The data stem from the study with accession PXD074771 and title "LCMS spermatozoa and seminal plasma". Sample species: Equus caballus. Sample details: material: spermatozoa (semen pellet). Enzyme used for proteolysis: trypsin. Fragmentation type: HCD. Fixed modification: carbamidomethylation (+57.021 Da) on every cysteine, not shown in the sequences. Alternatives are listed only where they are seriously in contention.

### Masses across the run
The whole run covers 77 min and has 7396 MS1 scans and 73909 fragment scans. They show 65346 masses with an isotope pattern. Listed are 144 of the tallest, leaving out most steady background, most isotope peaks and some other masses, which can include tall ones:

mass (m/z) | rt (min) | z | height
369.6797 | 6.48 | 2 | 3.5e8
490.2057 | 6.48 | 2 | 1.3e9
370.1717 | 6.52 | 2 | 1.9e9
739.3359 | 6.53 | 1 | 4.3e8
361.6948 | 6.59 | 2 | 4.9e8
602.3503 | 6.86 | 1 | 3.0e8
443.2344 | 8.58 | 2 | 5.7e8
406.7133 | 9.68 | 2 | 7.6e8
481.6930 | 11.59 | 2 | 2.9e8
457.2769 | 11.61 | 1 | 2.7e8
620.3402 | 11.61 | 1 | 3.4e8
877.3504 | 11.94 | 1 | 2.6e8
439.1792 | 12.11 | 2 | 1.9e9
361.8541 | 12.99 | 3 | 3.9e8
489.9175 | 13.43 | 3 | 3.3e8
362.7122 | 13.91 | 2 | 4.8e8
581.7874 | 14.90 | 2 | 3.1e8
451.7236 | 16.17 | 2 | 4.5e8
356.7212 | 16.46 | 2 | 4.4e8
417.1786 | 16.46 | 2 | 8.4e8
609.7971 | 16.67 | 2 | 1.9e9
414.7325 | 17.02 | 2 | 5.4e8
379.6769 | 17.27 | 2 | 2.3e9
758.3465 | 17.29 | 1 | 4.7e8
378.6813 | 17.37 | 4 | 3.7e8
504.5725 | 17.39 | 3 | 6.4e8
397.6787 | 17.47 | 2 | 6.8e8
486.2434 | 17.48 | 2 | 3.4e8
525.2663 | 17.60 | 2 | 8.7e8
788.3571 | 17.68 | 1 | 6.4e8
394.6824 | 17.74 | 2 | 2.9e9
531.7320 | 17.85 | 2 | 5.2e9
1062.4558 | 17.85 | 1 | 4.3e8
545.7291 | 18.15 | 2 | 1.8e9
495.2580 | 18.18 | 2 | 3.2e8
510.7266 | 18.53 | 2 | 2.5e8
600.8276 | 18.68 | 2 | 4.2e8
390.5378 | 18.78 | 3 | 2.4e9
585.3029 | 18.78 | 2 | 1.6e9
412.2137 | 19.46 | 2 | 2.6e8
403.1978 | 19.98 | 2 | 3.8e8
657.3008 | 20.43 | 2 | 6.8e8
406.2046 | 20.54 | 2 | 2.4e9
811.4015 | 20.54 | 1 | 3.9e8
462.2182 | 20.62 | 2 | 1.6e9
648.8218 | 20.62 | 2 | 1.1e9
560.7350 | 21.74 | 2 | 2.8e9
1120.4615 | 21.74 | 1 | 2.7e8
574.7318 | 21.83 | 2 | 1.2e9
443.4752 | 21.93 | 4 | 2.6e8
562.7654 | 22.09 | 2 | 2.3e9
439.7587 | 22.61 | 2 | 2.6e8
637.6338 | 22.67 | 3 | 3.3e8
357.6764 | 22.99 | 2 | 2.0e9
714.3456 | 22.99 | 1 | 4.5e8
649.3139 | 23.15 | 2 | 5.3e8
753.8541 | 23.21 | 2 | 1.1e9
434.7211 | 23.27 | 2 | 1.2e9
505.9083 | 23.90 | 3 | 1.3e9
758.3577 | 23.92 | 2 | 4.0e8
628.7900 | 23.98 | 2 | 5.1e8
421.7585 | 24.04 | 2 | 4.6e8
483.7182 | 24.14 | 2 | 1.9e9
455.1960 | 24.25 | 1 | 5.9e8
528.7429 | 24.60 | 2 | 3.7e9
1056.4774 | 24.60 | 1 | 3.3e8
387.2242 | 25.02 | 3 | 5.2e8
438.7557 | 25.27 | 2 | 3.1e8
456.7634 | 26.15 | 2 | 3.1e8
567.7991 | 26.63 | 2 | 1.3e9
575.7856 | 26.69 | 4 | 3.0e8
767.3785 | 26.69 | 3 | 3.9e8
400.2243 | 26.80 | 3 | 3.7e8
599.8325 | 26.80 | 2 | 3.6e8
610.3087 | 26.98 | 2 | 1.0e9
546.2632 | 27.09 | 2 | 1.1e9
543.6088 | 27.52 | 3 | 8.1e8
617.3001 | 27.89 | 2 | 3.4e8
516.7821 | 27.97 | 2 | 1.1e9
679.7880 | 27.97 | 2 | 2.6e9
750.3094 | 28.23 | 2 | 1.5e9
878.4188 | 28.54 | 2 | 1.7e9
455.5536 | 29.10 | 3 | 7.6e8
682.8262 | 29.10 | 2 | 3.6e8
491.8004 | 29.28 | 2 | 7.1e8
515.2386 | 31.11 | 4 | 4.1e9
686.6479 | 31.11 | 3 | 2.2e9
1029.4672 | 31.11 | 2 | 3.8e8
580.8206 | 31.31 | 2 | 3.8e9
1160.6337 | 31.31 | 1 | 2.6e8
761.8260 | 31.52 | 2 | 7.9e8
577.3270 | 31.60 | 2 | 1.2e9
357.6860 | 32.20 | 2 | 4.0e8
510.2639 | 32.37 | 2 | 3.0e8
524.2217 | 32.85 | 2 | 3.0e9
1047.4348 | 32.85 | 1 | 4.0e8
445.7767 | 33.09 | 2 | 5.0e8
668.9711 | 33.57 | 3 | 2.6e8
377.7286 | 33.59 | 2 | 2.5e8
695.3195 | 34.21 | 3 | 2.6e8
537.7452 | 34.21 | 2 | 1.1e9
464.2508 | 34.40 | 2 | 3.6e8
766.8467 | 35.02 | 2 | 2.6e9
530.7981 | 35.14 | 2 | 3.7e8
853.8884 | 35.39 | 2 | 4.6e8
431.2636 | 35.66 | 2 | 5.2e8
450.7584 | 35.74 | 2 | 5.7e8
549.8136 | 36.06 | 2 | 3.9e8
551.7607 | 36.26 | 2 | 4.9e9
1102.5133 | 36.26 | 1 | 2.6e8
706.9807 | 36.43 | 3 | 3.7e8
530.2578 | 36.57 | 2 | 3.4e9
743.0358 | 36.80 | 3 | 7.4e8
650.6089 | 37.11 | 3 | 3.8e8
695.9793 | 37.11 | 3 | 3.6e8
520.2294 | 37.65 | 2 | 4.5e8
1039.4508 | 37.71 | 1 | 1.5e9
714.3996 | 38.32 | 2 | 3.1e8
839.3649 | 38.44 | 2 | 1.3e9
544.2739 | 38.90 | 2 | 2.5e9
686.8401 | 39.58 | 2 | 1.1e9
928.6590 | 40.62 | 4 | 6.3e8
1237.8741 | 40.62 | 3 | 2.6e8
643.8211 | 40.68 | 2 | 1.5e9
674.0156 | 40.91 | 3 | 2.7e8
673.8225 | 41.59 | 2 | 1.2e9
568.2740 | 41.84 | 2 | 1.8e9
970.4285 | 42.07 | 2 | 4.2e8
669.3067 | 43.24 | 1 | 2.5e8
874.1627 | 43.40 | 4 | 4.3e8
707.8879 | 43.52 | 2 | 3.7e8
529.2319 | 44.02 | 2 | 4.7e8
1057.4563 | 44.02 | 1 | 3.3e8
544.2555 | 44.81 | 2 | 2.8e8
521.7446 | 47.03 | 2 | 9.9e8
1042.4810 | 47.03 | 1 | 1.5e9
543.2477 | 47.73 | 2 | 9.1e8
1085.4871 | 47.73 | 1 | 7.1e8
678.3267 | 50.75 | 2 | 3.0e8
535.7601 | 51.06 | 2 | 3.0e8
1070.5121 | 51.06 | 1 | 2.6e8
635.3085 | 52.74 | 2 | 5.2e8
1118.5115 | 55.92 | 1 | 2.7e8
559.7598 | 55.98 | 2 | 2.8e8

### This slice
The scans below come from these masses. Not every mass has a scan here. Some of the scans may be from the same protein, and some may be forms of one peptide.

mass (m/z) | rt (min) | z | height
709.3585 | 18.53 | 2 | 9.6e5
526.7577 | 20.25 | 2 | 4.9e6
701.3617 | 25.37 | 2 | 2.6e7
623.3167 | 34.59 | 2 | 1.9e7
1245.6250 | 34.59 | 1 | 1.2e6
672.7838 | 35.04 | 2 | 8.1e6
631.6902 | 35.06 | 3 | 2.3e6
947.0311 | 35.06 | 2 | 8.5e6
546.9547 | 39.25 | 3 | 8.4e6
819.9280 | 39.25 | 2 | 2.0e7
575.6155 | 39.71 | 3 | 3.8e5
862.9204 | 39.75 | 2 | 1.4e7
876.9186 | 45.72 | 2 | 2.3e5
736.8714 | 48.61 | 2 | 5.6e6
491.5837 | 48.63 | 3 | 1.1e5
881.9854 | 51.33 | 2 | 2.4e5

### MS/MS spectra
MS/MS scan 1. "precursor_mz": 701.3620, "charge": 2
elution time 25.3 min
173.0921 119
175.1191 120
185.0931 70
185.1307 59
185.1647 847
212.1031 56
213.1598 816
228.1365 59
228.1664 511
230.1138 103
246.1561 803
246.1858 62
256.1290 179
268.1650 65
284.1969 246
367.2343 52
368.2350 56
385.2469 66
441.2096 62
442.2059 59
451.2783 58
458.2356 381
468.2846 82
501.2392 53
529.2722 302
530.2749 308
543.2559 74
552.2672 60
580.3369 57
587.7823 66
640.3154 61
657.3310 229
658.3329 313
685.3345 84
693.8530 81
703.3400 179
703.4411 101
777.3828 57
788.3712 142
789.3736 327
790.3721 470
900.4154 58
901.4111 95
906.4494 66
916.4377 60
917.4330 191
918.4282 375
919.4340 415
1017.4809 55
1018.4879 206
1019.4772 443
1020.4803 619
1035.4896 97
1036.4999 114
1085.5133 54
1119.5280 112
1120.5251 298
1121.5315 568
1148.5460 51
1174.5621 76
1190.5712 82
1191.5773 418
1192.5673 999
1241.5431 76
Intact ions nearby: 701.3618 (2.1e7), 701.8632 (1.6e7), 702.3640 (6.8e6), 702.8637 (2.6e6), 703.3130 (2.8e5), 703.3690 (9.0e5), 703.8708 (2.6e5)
Putative IDs:
  VLATTQMQAPDAR, 99%
From: Aminopeptidase (LOC111767504, A0A3Q2KXH2)
Peak annotations:
mz,ion
175.1191,y1
185.1647,a2
213.1598,b2
246.1561,y2
284.1969,b3
367.2343,b4-18
385.2469,b4
441.2096,y4-17
458.2356,y4
468.2846,b5-18
529.2722,y5
657.3310,y6
788.3712,y7
916.4377,y8
1017.4809,y9

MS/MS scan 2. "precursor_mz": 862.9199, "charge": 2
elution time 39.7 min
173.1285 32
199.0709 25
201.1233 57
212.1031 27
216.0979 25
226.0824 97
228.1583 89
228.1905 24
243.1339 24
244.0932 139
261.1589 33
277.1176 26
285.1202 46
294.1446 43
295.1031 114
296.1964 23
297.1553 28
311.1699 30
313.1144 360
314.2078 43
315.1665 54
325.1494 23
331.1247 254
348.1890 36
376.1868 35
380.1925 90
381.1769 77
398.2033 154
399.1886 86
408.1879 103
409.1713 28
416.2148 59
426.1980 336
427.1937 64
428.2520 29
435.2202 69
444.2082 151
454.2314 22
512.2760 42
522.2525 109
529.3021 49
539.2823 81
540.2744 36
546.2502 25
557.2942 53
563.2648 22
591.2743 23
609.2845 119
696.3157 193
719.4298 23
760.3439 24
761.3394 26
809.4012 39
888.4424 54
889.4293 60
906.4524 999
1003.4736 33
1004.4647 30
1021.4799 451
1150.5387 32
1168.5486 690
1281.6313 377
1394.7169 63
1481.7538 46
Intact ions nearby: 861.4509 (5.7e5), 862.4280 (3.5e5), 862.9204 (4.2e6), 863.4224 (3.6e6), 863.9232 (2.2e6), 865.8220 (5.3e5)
Putative IDs:
  ENSLLFDPLSSSSSNK, 99%
From: Aminopeptidase (LOC111767504, A0A3Q2KXH2)
Peak annotations:
mz,ion
173.1285,SL-28 internal
201.1233,SL internal
216.0979,a2
226.0824,b2-18
244.0932,b2
261.1589,y2
296.1964,SLL-18 internal
297.1553,NSL-18 internal
313.1144,b3-18
314.2078,SLL internal
315.1665,NSL internal
331.1247,b3
348.1890,y3
376.1868,LFD internal
416.2148,a4
426.1980,b4-18
428.2520,NSLL internal
435.2202,y4
444.2082,b4
522.2525,y5
529.3021,a5
539.2823,b5-18
557.2942,b5
591.2743,y6-18
609.2845,y6
696.3157,y7
809.4012,y8
888.4424,y9-18
889.4293,y9-17
906.4524,y9
1003.4736,y10-18
1021.4799,y10
1150.5387,y11-18
1168.5486,y11
1281.6313,y12
1394.7169,y13
1481.7538,y14

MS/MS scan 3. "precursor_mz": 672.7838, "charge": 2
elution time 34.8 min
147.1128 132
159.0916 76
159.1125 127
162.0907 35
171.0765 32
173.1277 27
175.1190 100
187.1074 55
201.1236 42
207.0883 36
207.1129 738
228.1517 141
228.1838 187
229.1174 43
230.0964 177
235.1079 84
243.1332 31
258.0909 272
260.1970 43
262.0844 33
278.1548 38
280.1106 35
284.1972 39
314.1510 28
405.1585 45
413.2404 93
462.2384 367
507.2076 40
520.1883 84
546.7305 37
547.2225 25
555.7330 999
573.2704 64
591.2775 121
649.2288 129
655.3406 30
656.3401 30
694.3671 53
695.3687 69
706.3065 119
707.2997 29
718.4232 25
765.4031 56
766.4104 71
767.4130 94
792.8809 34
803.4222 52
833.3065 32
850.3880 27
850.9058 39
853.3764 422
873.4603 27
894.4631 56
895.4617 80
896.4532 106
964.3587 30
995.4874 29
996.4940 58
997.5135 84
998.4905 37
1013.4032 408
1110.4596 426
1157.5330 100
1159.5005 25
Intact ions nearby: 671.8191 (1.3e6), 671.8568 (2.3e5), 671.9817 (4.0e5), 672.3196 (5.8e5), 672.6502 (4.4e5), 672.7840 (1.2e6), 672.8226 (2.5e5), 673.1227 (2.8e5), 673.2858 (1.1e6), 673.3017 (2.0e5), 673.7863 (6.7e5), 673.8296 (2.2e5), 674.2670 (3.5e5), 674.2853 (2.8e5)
Putative IDs:
  SFPCFDEPSMK, 99%
From: Aminopeptidase (LOC111767504, A0A3Q2KXH2)
Peak annotations:
mz,ion
147.1128,y1
207.1129,a2
230.0964,PC-28 internal
235.1079,b2
258.0909,PC internal
278.1548,y2
314.1510,b3-18
405.1585,FPC internal
462.2384,y4
507.2076,y8^2+
520.1883,PCFD internal
546.7305,y9-18^2+
547.2225,y9-17^2+
555.7330,y9^2+
573.2704,y5-18
591.2775,y5
649.2288,PCFDE internal
706.3065,y6
853.3764,y7
1013.4032,y8
1110.4596,y9

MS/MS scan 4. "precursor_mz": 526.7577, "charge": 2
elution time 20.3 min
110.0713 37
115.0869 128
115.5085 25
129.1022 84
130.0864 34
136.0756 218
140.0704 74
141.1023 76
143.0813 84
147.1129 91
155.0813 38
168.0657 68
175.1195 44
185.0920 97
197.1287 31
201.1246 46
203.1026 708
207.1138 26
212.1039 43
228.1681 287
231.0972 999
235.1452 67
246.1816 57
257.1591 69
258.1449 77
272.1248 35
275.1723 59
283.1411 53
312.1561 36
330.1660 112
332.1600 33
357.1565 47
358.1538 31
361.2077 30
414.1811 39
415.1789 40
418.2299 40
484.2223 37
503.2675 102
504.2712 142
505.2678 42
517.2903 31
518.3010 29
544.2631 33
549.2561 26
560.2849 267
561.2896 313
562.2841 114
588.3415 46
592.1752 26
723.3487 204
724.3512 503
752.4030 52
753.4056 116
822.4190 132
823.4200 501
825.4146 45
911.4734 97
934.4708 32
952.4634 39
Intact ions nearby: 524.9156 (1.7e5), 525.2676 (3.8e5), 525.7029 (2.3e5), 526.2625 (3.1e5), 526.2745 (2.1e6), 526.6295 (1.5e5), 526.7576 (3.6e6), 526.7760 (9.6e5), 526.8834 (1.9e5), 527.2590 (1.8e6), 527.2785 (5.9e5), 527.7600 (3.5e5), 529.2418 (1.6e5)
Putative IDs:
  TEVYGPMQK, 99%
From: Aminopeptidase (LOC111767504, A0A3Q2KXH2)
Peak annotations:
mz,ion
129.1022,y1-18
130.0864,y1-17
136.0756,immonium Y
147.1129,y1
155.0813,GP internal
203.1026,a2
231.0972,b2
257.1591,y2-18
258.1449,y2-17
275.1723,y2
312.1561,b3-18
330.1660,b3
357.1565,PMQ internal
414.1811,GPMQ internal
503.2675,y4
560.2849,y5
723.3487,y6
822.4190,y7

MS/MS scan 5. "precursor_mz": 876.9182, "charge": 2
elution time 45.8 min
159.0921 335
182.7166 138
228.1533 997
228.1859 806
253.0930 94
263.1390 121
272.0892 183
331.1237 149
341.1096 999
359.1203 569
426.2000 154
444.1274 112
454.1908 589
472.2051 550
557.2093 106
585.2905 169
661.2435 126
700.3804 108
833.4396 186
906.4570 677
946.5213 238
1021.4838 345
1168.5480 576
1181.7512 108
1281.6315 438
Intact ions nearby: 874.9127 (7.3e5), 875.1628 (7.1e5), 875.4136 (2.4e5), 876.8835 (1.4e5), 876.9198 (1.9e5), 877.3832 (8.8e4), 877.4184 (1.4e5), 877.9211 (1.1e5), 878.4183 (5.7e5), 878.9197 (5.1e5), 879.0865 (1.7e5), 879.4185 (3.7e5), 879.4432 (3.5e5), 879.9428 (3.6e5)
Putative IDs:
  [Formyl]-ENSLLFDPLSSSSSNK, 40%
From: Aminopeptidase (LOC111767504, A0A3Q2KXH2), if the peptide is right
Peak annotations:
mz,ion
272.0892,b2
331.1237,a3
341.1096,b3-18
359.1203,b3
454.1908,b4-18
472.2051,b4
585.2905,b5
906.4570,y9
1021.4838,y10
1168.5480,y11
1281.6315,y12

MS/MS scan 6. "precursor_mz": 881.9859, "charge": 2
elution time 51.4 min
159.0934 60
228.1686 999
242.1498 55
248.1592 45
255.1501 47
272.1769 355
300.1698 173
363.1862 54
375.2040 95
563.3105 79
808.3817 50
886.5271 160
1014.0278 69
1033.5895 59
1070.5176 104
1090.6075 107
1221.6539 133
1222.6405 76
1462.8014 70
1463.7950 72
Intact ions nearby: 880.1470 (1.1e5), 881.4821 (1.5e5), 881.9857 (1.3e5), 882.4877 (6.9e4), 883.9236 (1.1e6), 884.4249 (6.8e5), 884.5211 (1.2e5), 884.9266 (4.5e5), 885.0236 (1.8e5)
Putative IDs:
  WILQMGFPLITVDTK isolated at M+1, 99%
From: Aminopeptidase (LOC111767504, A0A3Q2KXH2)
Peak annotations:
mz,ion
159.0934,immonium W
242.1498,LQ internal
248.1592,y2
272.1769,a2
300.1698,b2
363.1862,y3
563.3105,y5
886.5271,y8
1033.5895,y9
1090.6075,y10
1221.6539,y11
1462.8014,y13
1463.7950,y13 13C

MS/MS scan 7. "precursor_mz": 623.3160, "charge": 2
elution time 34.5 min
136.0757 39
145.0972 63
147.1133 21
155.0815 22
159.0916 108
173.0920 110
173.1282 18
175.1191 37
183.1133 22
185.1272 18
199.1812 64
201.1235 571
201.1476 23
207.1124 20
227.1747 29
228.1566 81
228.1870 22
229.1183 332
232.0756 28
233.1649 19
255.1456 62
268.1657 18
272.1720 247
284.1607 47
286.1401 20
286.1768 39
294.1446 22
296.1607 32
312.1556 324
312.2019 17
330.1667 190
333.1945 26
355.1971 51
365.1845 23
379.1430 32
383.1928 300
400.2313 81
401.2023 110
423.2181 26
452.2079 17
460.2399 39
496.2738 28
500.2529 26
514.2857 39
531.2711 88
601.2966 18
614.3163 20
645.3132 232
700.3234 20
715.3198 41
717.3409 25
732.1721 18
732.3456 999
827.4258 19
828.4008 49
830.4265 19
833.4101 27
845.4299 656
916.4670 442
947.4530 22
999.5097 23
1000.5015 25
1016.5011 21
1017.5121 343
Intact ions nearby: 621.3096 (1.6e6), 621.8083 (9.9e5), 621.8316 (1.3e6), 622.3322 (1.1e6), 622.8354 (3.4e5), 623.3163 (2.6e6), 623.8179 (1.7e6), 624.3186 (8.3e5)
Putative IDs:
  DLTALSNMQPR, 99%
From: Aminopeptidase (LOC111767504, A0A3Q2KXH2)
Peak annotations:
mz,ion
145.0972,TA-28 internal
155.0815,TA-18 internal
173.0920,TA internal
175.1191,y1
185.1272,AL internal
201.1235,a2
229.1183,b2
255.1456,y2-17
268.1657,LTA-18 internal
272.1720,y2
286.1768,LTA internal
312.1556,b3-18
330.1667,b3
383.1928,b4-18
400.2313,y3
401.2023,b4
423.2181,y7^2+
496.2738,b5-18
500.2529,y9-18^2+
514.2857,b5
531.2711,y4
614.3163,prec-18^2+
645.3132,y5
715.3198,y6-17
732.3456,y6
827.4258,y7-18
845.4299,y7
916.4670,y8
999.5097,y9-18
1017.5121,y9

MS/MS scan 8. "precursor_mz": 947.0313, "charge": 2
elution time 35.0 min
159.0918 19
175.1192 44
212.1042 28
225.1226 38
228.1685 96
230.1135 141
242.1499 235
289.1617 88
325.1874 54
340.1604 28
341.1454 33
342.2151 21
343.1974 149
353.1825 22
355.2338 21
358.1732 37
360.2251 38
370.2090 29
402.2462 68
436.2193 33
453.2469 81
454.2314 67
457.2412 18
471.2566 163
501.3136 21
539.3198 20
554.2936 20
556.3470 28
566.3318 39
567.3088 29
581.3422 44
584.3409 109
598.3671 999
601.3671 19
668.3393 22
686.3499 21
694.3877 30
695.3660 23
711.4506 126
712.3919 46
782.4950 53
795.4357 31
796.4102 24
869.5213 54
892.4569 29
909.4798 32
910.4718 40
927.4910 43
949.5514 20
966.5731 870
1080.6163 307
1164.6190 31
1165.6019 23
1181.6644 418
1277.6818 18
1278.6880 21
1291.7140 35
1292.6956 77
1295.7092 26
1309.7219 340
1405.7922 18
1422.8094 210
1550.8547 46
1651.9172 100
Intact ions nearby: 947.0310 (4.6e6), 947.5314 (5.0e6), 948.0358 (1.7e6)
Putative IDs:
  IQTQLQTNPSAIPVINR, 99%
From: Aminopeptidase (LOC111767504, A0A3Q2KXH2)
Peak annotations:
mz,ion
175.1192,y1
212.1042,NP internal
225.1226,b2-17
230.1135,QT internal
242.1499,b2
289.1617,y2
325.1874,b3-18
340.1604,QTQ-18 internal
343.1974,b3
358.1732,QTQ internal
370.2090,QLQ internal
402.2462,y3
453.2469,b4-18
454.2314,b4-17
457.2412,LQTN internal
471.2566,b4
501.3136,y4
556.3470,a5
566.3318,b5-18
567.3088,b5-17
581.3422,y5-17
584.3409,b5
598.3671,y5
694.3877,b6-18
695.3660,b6-17
711.4506,y6
782.4950,y7
795.4357,b7-18
869.5213,y8
909.4798,b8-18
910.4718,b8-17
927.4910,b8
949.5514,y9-17
966.5731,y9
1080.6163,y10
1181.6644,y11
1277.6818,b12-18
1278.6880,b12-18 13C
1291.7140,y12-18
1292.6956,y12-17
1309.7219,y12
1405.7922,y13-17
1422.8094,y13
1550.8547,y14
1651.9172,y15

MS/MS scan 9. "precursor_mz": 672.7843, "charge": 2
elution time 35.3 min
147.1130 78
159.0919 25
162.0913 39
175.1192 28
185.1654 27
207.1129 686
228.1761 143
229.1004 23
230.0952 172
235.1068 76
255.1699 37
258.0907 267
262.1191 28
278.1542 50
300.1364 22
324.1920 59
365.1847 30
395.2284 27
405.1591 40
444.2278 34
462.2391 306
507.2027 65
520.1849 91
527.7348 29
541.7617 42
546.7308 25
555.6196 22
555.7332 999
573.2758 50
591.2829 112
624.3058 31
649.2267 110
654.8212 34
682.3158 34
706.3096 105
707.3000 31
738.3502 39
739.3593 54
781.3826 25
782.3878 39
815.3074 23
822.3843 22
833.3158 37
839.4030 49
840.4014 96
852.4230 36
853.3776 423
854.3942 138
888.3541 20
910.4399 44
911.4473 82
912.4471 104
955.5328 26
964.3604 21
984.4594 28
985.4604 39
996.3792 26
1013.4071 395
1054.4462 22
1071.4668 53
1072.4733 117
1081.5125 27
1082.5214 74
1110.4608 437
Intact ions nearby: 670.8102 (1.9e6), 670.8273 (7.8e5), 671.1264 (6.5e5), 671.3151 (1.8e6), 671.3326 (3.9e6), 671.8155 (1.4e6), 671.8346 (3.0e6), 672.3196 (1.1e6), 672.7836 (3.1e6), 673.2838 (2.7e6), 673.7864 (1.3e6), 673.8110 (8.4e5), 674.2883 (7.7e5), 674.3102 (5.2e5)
The same precursor as scan 3. Recurring here: scan 3's y4, y5, y6, y7, y8, y8^2+, y9 and y9^2+.
Putative IDs:
  SFPCFDEPSMK, 99%
From: Aminopeptidase (LOC111767504, A0A3Q2KXH2)
Peak annotations:
mz,ion
147.1130,y1
207.1129,a2
230.0952,PC-28 internal
235.1068,b2
258.0907,PC internal
278.1542,y2
365.1847,y3
405.1591,FPC internal
444.2278,y4-18
462.2391,y4
507.2027,y8^2+
520.1849,PCFD internal
546.7308,y9-18^2+
555.7332,y9^2+
573.2758,y5-18
591.2829,y5
649.2267,PCFDE internal
706.3096,y6
853.3776,y7
996.3792,y8-17
1013.4071,y8
1110.4608,y9

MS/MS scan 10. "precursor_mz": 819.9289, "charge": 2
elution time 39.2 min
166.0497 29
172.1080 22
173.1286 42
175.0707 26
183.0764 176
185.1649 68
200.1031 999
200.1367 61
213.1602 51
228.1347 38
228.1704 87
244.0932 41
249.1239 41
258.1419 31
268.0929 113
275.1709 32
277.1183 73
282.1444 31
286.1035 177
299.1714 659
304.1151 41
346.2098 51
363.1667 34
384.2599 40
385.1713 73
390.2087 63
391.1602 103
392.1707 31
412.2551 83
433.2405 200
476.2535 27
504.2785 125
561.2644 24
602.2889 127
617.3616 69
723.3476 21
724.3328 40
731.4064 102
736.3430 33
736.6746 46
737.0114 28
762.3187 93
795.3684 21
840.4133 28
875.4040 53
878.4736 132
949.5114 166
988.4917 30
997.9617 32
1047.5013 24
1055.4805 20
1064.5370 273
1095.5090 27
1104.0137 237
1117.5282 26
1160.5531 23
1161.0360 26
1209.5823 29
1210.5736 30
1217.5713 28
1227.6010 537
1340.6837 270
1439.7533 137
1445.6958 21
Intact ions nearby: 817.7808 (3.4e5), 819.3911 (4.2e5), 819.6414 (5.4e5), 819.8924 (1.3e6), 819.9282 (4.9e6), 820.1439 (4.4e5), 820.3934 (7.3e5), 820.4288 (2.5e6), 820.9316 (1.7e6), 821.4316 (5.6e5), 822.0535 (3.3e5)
Putative IDs:
  AQVIYDAFNLASAQK, 99%
From: Aminopeptidase (LOC111767504, A0A3Q2KXH2)
Peak annotations:
mz,ion
172.1080,a2
183.0764,b2-17
185.1649,VI-28 internal
200.1031,b2
213.1602,VI internal
228.1347,QV internal
258.1419,y2-17
275.1709,y2
282.1444,b3-17
299.1714,b3
346.2098,y3
384.2599,a4
412.2551,b4
433.2405,y4
504.2785,y5
617.3616,y6
731.4064,y7
878.4736,y8
949.5114,y9
1047.5013,y10-17
1064.5370,y10
1209.5823,y11-18
1210.5736,y11-17
1227.6010,y11
1340.6837,y12
1439.7533,y13

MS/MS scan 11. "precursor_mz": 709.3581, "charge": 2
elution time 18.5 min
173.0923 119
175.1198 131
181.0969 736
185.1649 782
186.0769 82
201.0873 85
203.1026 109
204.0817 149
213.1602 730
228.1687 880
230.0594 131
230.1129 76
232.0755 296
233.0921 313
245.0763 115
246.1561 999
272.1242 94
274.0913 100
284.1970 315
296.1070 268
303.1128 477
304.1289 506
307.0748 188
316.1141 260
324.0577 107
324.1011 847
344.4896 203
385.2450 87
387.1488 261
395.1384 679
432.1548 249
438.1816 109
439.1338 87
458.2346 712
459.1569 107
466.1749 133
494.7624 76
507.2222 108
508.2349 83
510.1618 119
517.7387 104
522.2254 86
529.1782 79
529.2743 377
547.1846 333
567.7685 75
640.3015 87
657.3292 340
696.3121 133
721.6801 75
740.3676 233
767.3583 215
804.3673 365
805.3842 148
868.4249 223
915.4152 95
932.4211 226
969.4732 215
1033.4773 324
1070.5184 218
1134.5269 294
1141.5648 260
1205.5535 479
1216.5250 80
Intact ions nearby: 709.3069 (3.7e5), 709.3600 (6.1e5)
Against scan 1, the neutral mass is about 15.99 Da heavier. Shared peaks include scan 1's b2, b3, b4, y1, y2, y4, y5 and y6. Moved by the same mass: scan 1's y7 to 804.3673, y8 to 932.4211, y9 to 1033.4773.
Putative IDs:
  VLATTQM[Oxidation]QAPDAR, 99%
From: Aminopeptidase (LOC111767504, A0A3Q2KXH2)
Peak annotations:
mz,ion
175.1198,y1
185.1649,a2
213.1602,b2
246.1561,y2
284.1970,b3
385.2450,b4
458.2346,y4
508.2349,y9-18^2+
529.2743,y5
567.7685,y10^2+
640.3015,y6-17
657.3292,y6
740.3676,y7-64
804.3673,y7
868.4249,y8-64
915.4152,y8-17
932.4211,y8
969.4732,y9-64
1033.4773,y9
1070.5184,y10-64
1134.5269,y10
1141.5648,y11-64
1205.5535,y11

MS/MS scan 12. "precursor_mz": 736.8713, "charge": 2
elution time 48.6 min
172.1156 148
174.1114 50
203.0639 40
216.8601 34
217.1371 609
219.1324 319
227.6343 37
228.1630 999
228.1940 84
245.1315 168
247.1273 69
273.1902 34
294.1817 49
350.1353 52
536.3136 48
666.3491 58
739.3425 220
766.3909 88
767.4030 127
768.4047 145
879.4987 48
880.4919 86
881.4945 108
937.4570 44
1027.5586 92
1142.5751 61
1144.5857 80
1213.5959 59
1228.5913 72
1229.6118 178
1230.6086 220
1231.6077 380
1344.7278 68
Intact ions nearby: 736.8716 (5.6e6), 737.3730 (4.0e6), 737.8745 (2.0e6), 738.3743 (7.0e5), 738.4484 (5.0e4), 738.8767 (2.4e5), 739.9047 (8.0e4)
Putative IDs:
  MLSDFLTEELFK, 90%
From: Aminopeptidase (LOC111767504, A0A3Q2KXH2)
Peak annotations:
mz,ion
217.1371,a2
245.1315,b2
294.1817,y2
350.1353,SDF internal
536.3136,y4
766.3909,y6
879.4987,y7
1228.5913,y10

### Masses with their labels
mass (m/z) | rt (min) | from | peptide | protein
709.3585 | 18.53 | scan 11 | VLATTQM[Oxidation]QAPDAR | Aminopeptidase (A0A3Q2KXH2)
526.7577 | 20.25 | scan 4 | TEVYGPMQK | Aminopeptidase (A0A3Q2KXH2)
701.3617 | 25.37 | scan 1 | VLATTQMQAPDAR | Aminopeptidase (A0A3Q2KXH2)
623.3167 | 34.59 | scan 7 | DLTALSNMQPR | Aminopeptidase (A0A3Q2KXH2)
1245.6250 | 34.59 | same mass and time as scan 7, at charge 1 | DLTALSNMQPR | Aminopeptidase (A0A3Q2KXH2)
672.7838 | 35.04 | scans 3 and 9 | SFPCFDEPSMK | Aminopeptidase (A0A3Q2KXH2)
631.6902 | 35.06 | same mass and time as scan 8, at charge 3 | IQTQLQTNPSAIPVINR | Aminopeptidase (A0A3Q2KXH2)
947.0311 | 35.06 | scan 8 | IQTQLQTNPSAIPVINR | Aminopeptidase (A0A3Q2KXH2)
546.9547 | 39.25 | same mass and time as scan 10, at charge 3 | AQVIYDAFNLASAQK | Aminopeptidase (A0A3Q2KXH2)
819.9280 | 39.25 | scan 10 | AQVIYDAFNLASAQK | Aminopeptidase (A0A3Q2KXH2)
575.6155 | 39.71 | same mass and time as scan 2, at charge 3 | ENSLLFDPLSSSSSNK | Aminopeptidase (A0A3Q2KXH2)
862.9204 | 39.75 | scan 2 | ENSLLFDPLSSSSSNK | Aminopeptidase (A0A3Q2KXH2)
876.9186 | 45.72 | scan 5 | [Formyl]-ENSLLFDPLSSSSSNK (only a guess) | Aminopeptidase (A0A3Q2KXH2), if the peptide is right
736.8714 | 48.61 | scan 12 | MLSDFLTEELFK | Aminopeptidase (A0A3Q2KXH2)
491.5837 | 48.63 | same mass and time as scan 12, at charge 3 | MLSDFLTEELFK | Aminopeptidase (A0A3Q2KXH2)
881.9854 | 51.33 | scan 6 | WILQMGFPLITVDTK isolated at M+1 | Aminopeptidase (A0A3Q2KXH2)

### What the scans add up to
- Scans 1, 2, 3, 4, 6, 7, 8, 9, 10, 11 and 12: 9 peptides of Aminopeptidase (LOC111767504, A0A3Q2KXH2). These scans cover residues 204-216, 218-228, 240-250, 362-377, 484-495, 542-556, 642-673 and 712-720 of its 967 residues. Scan 5 may belong here too.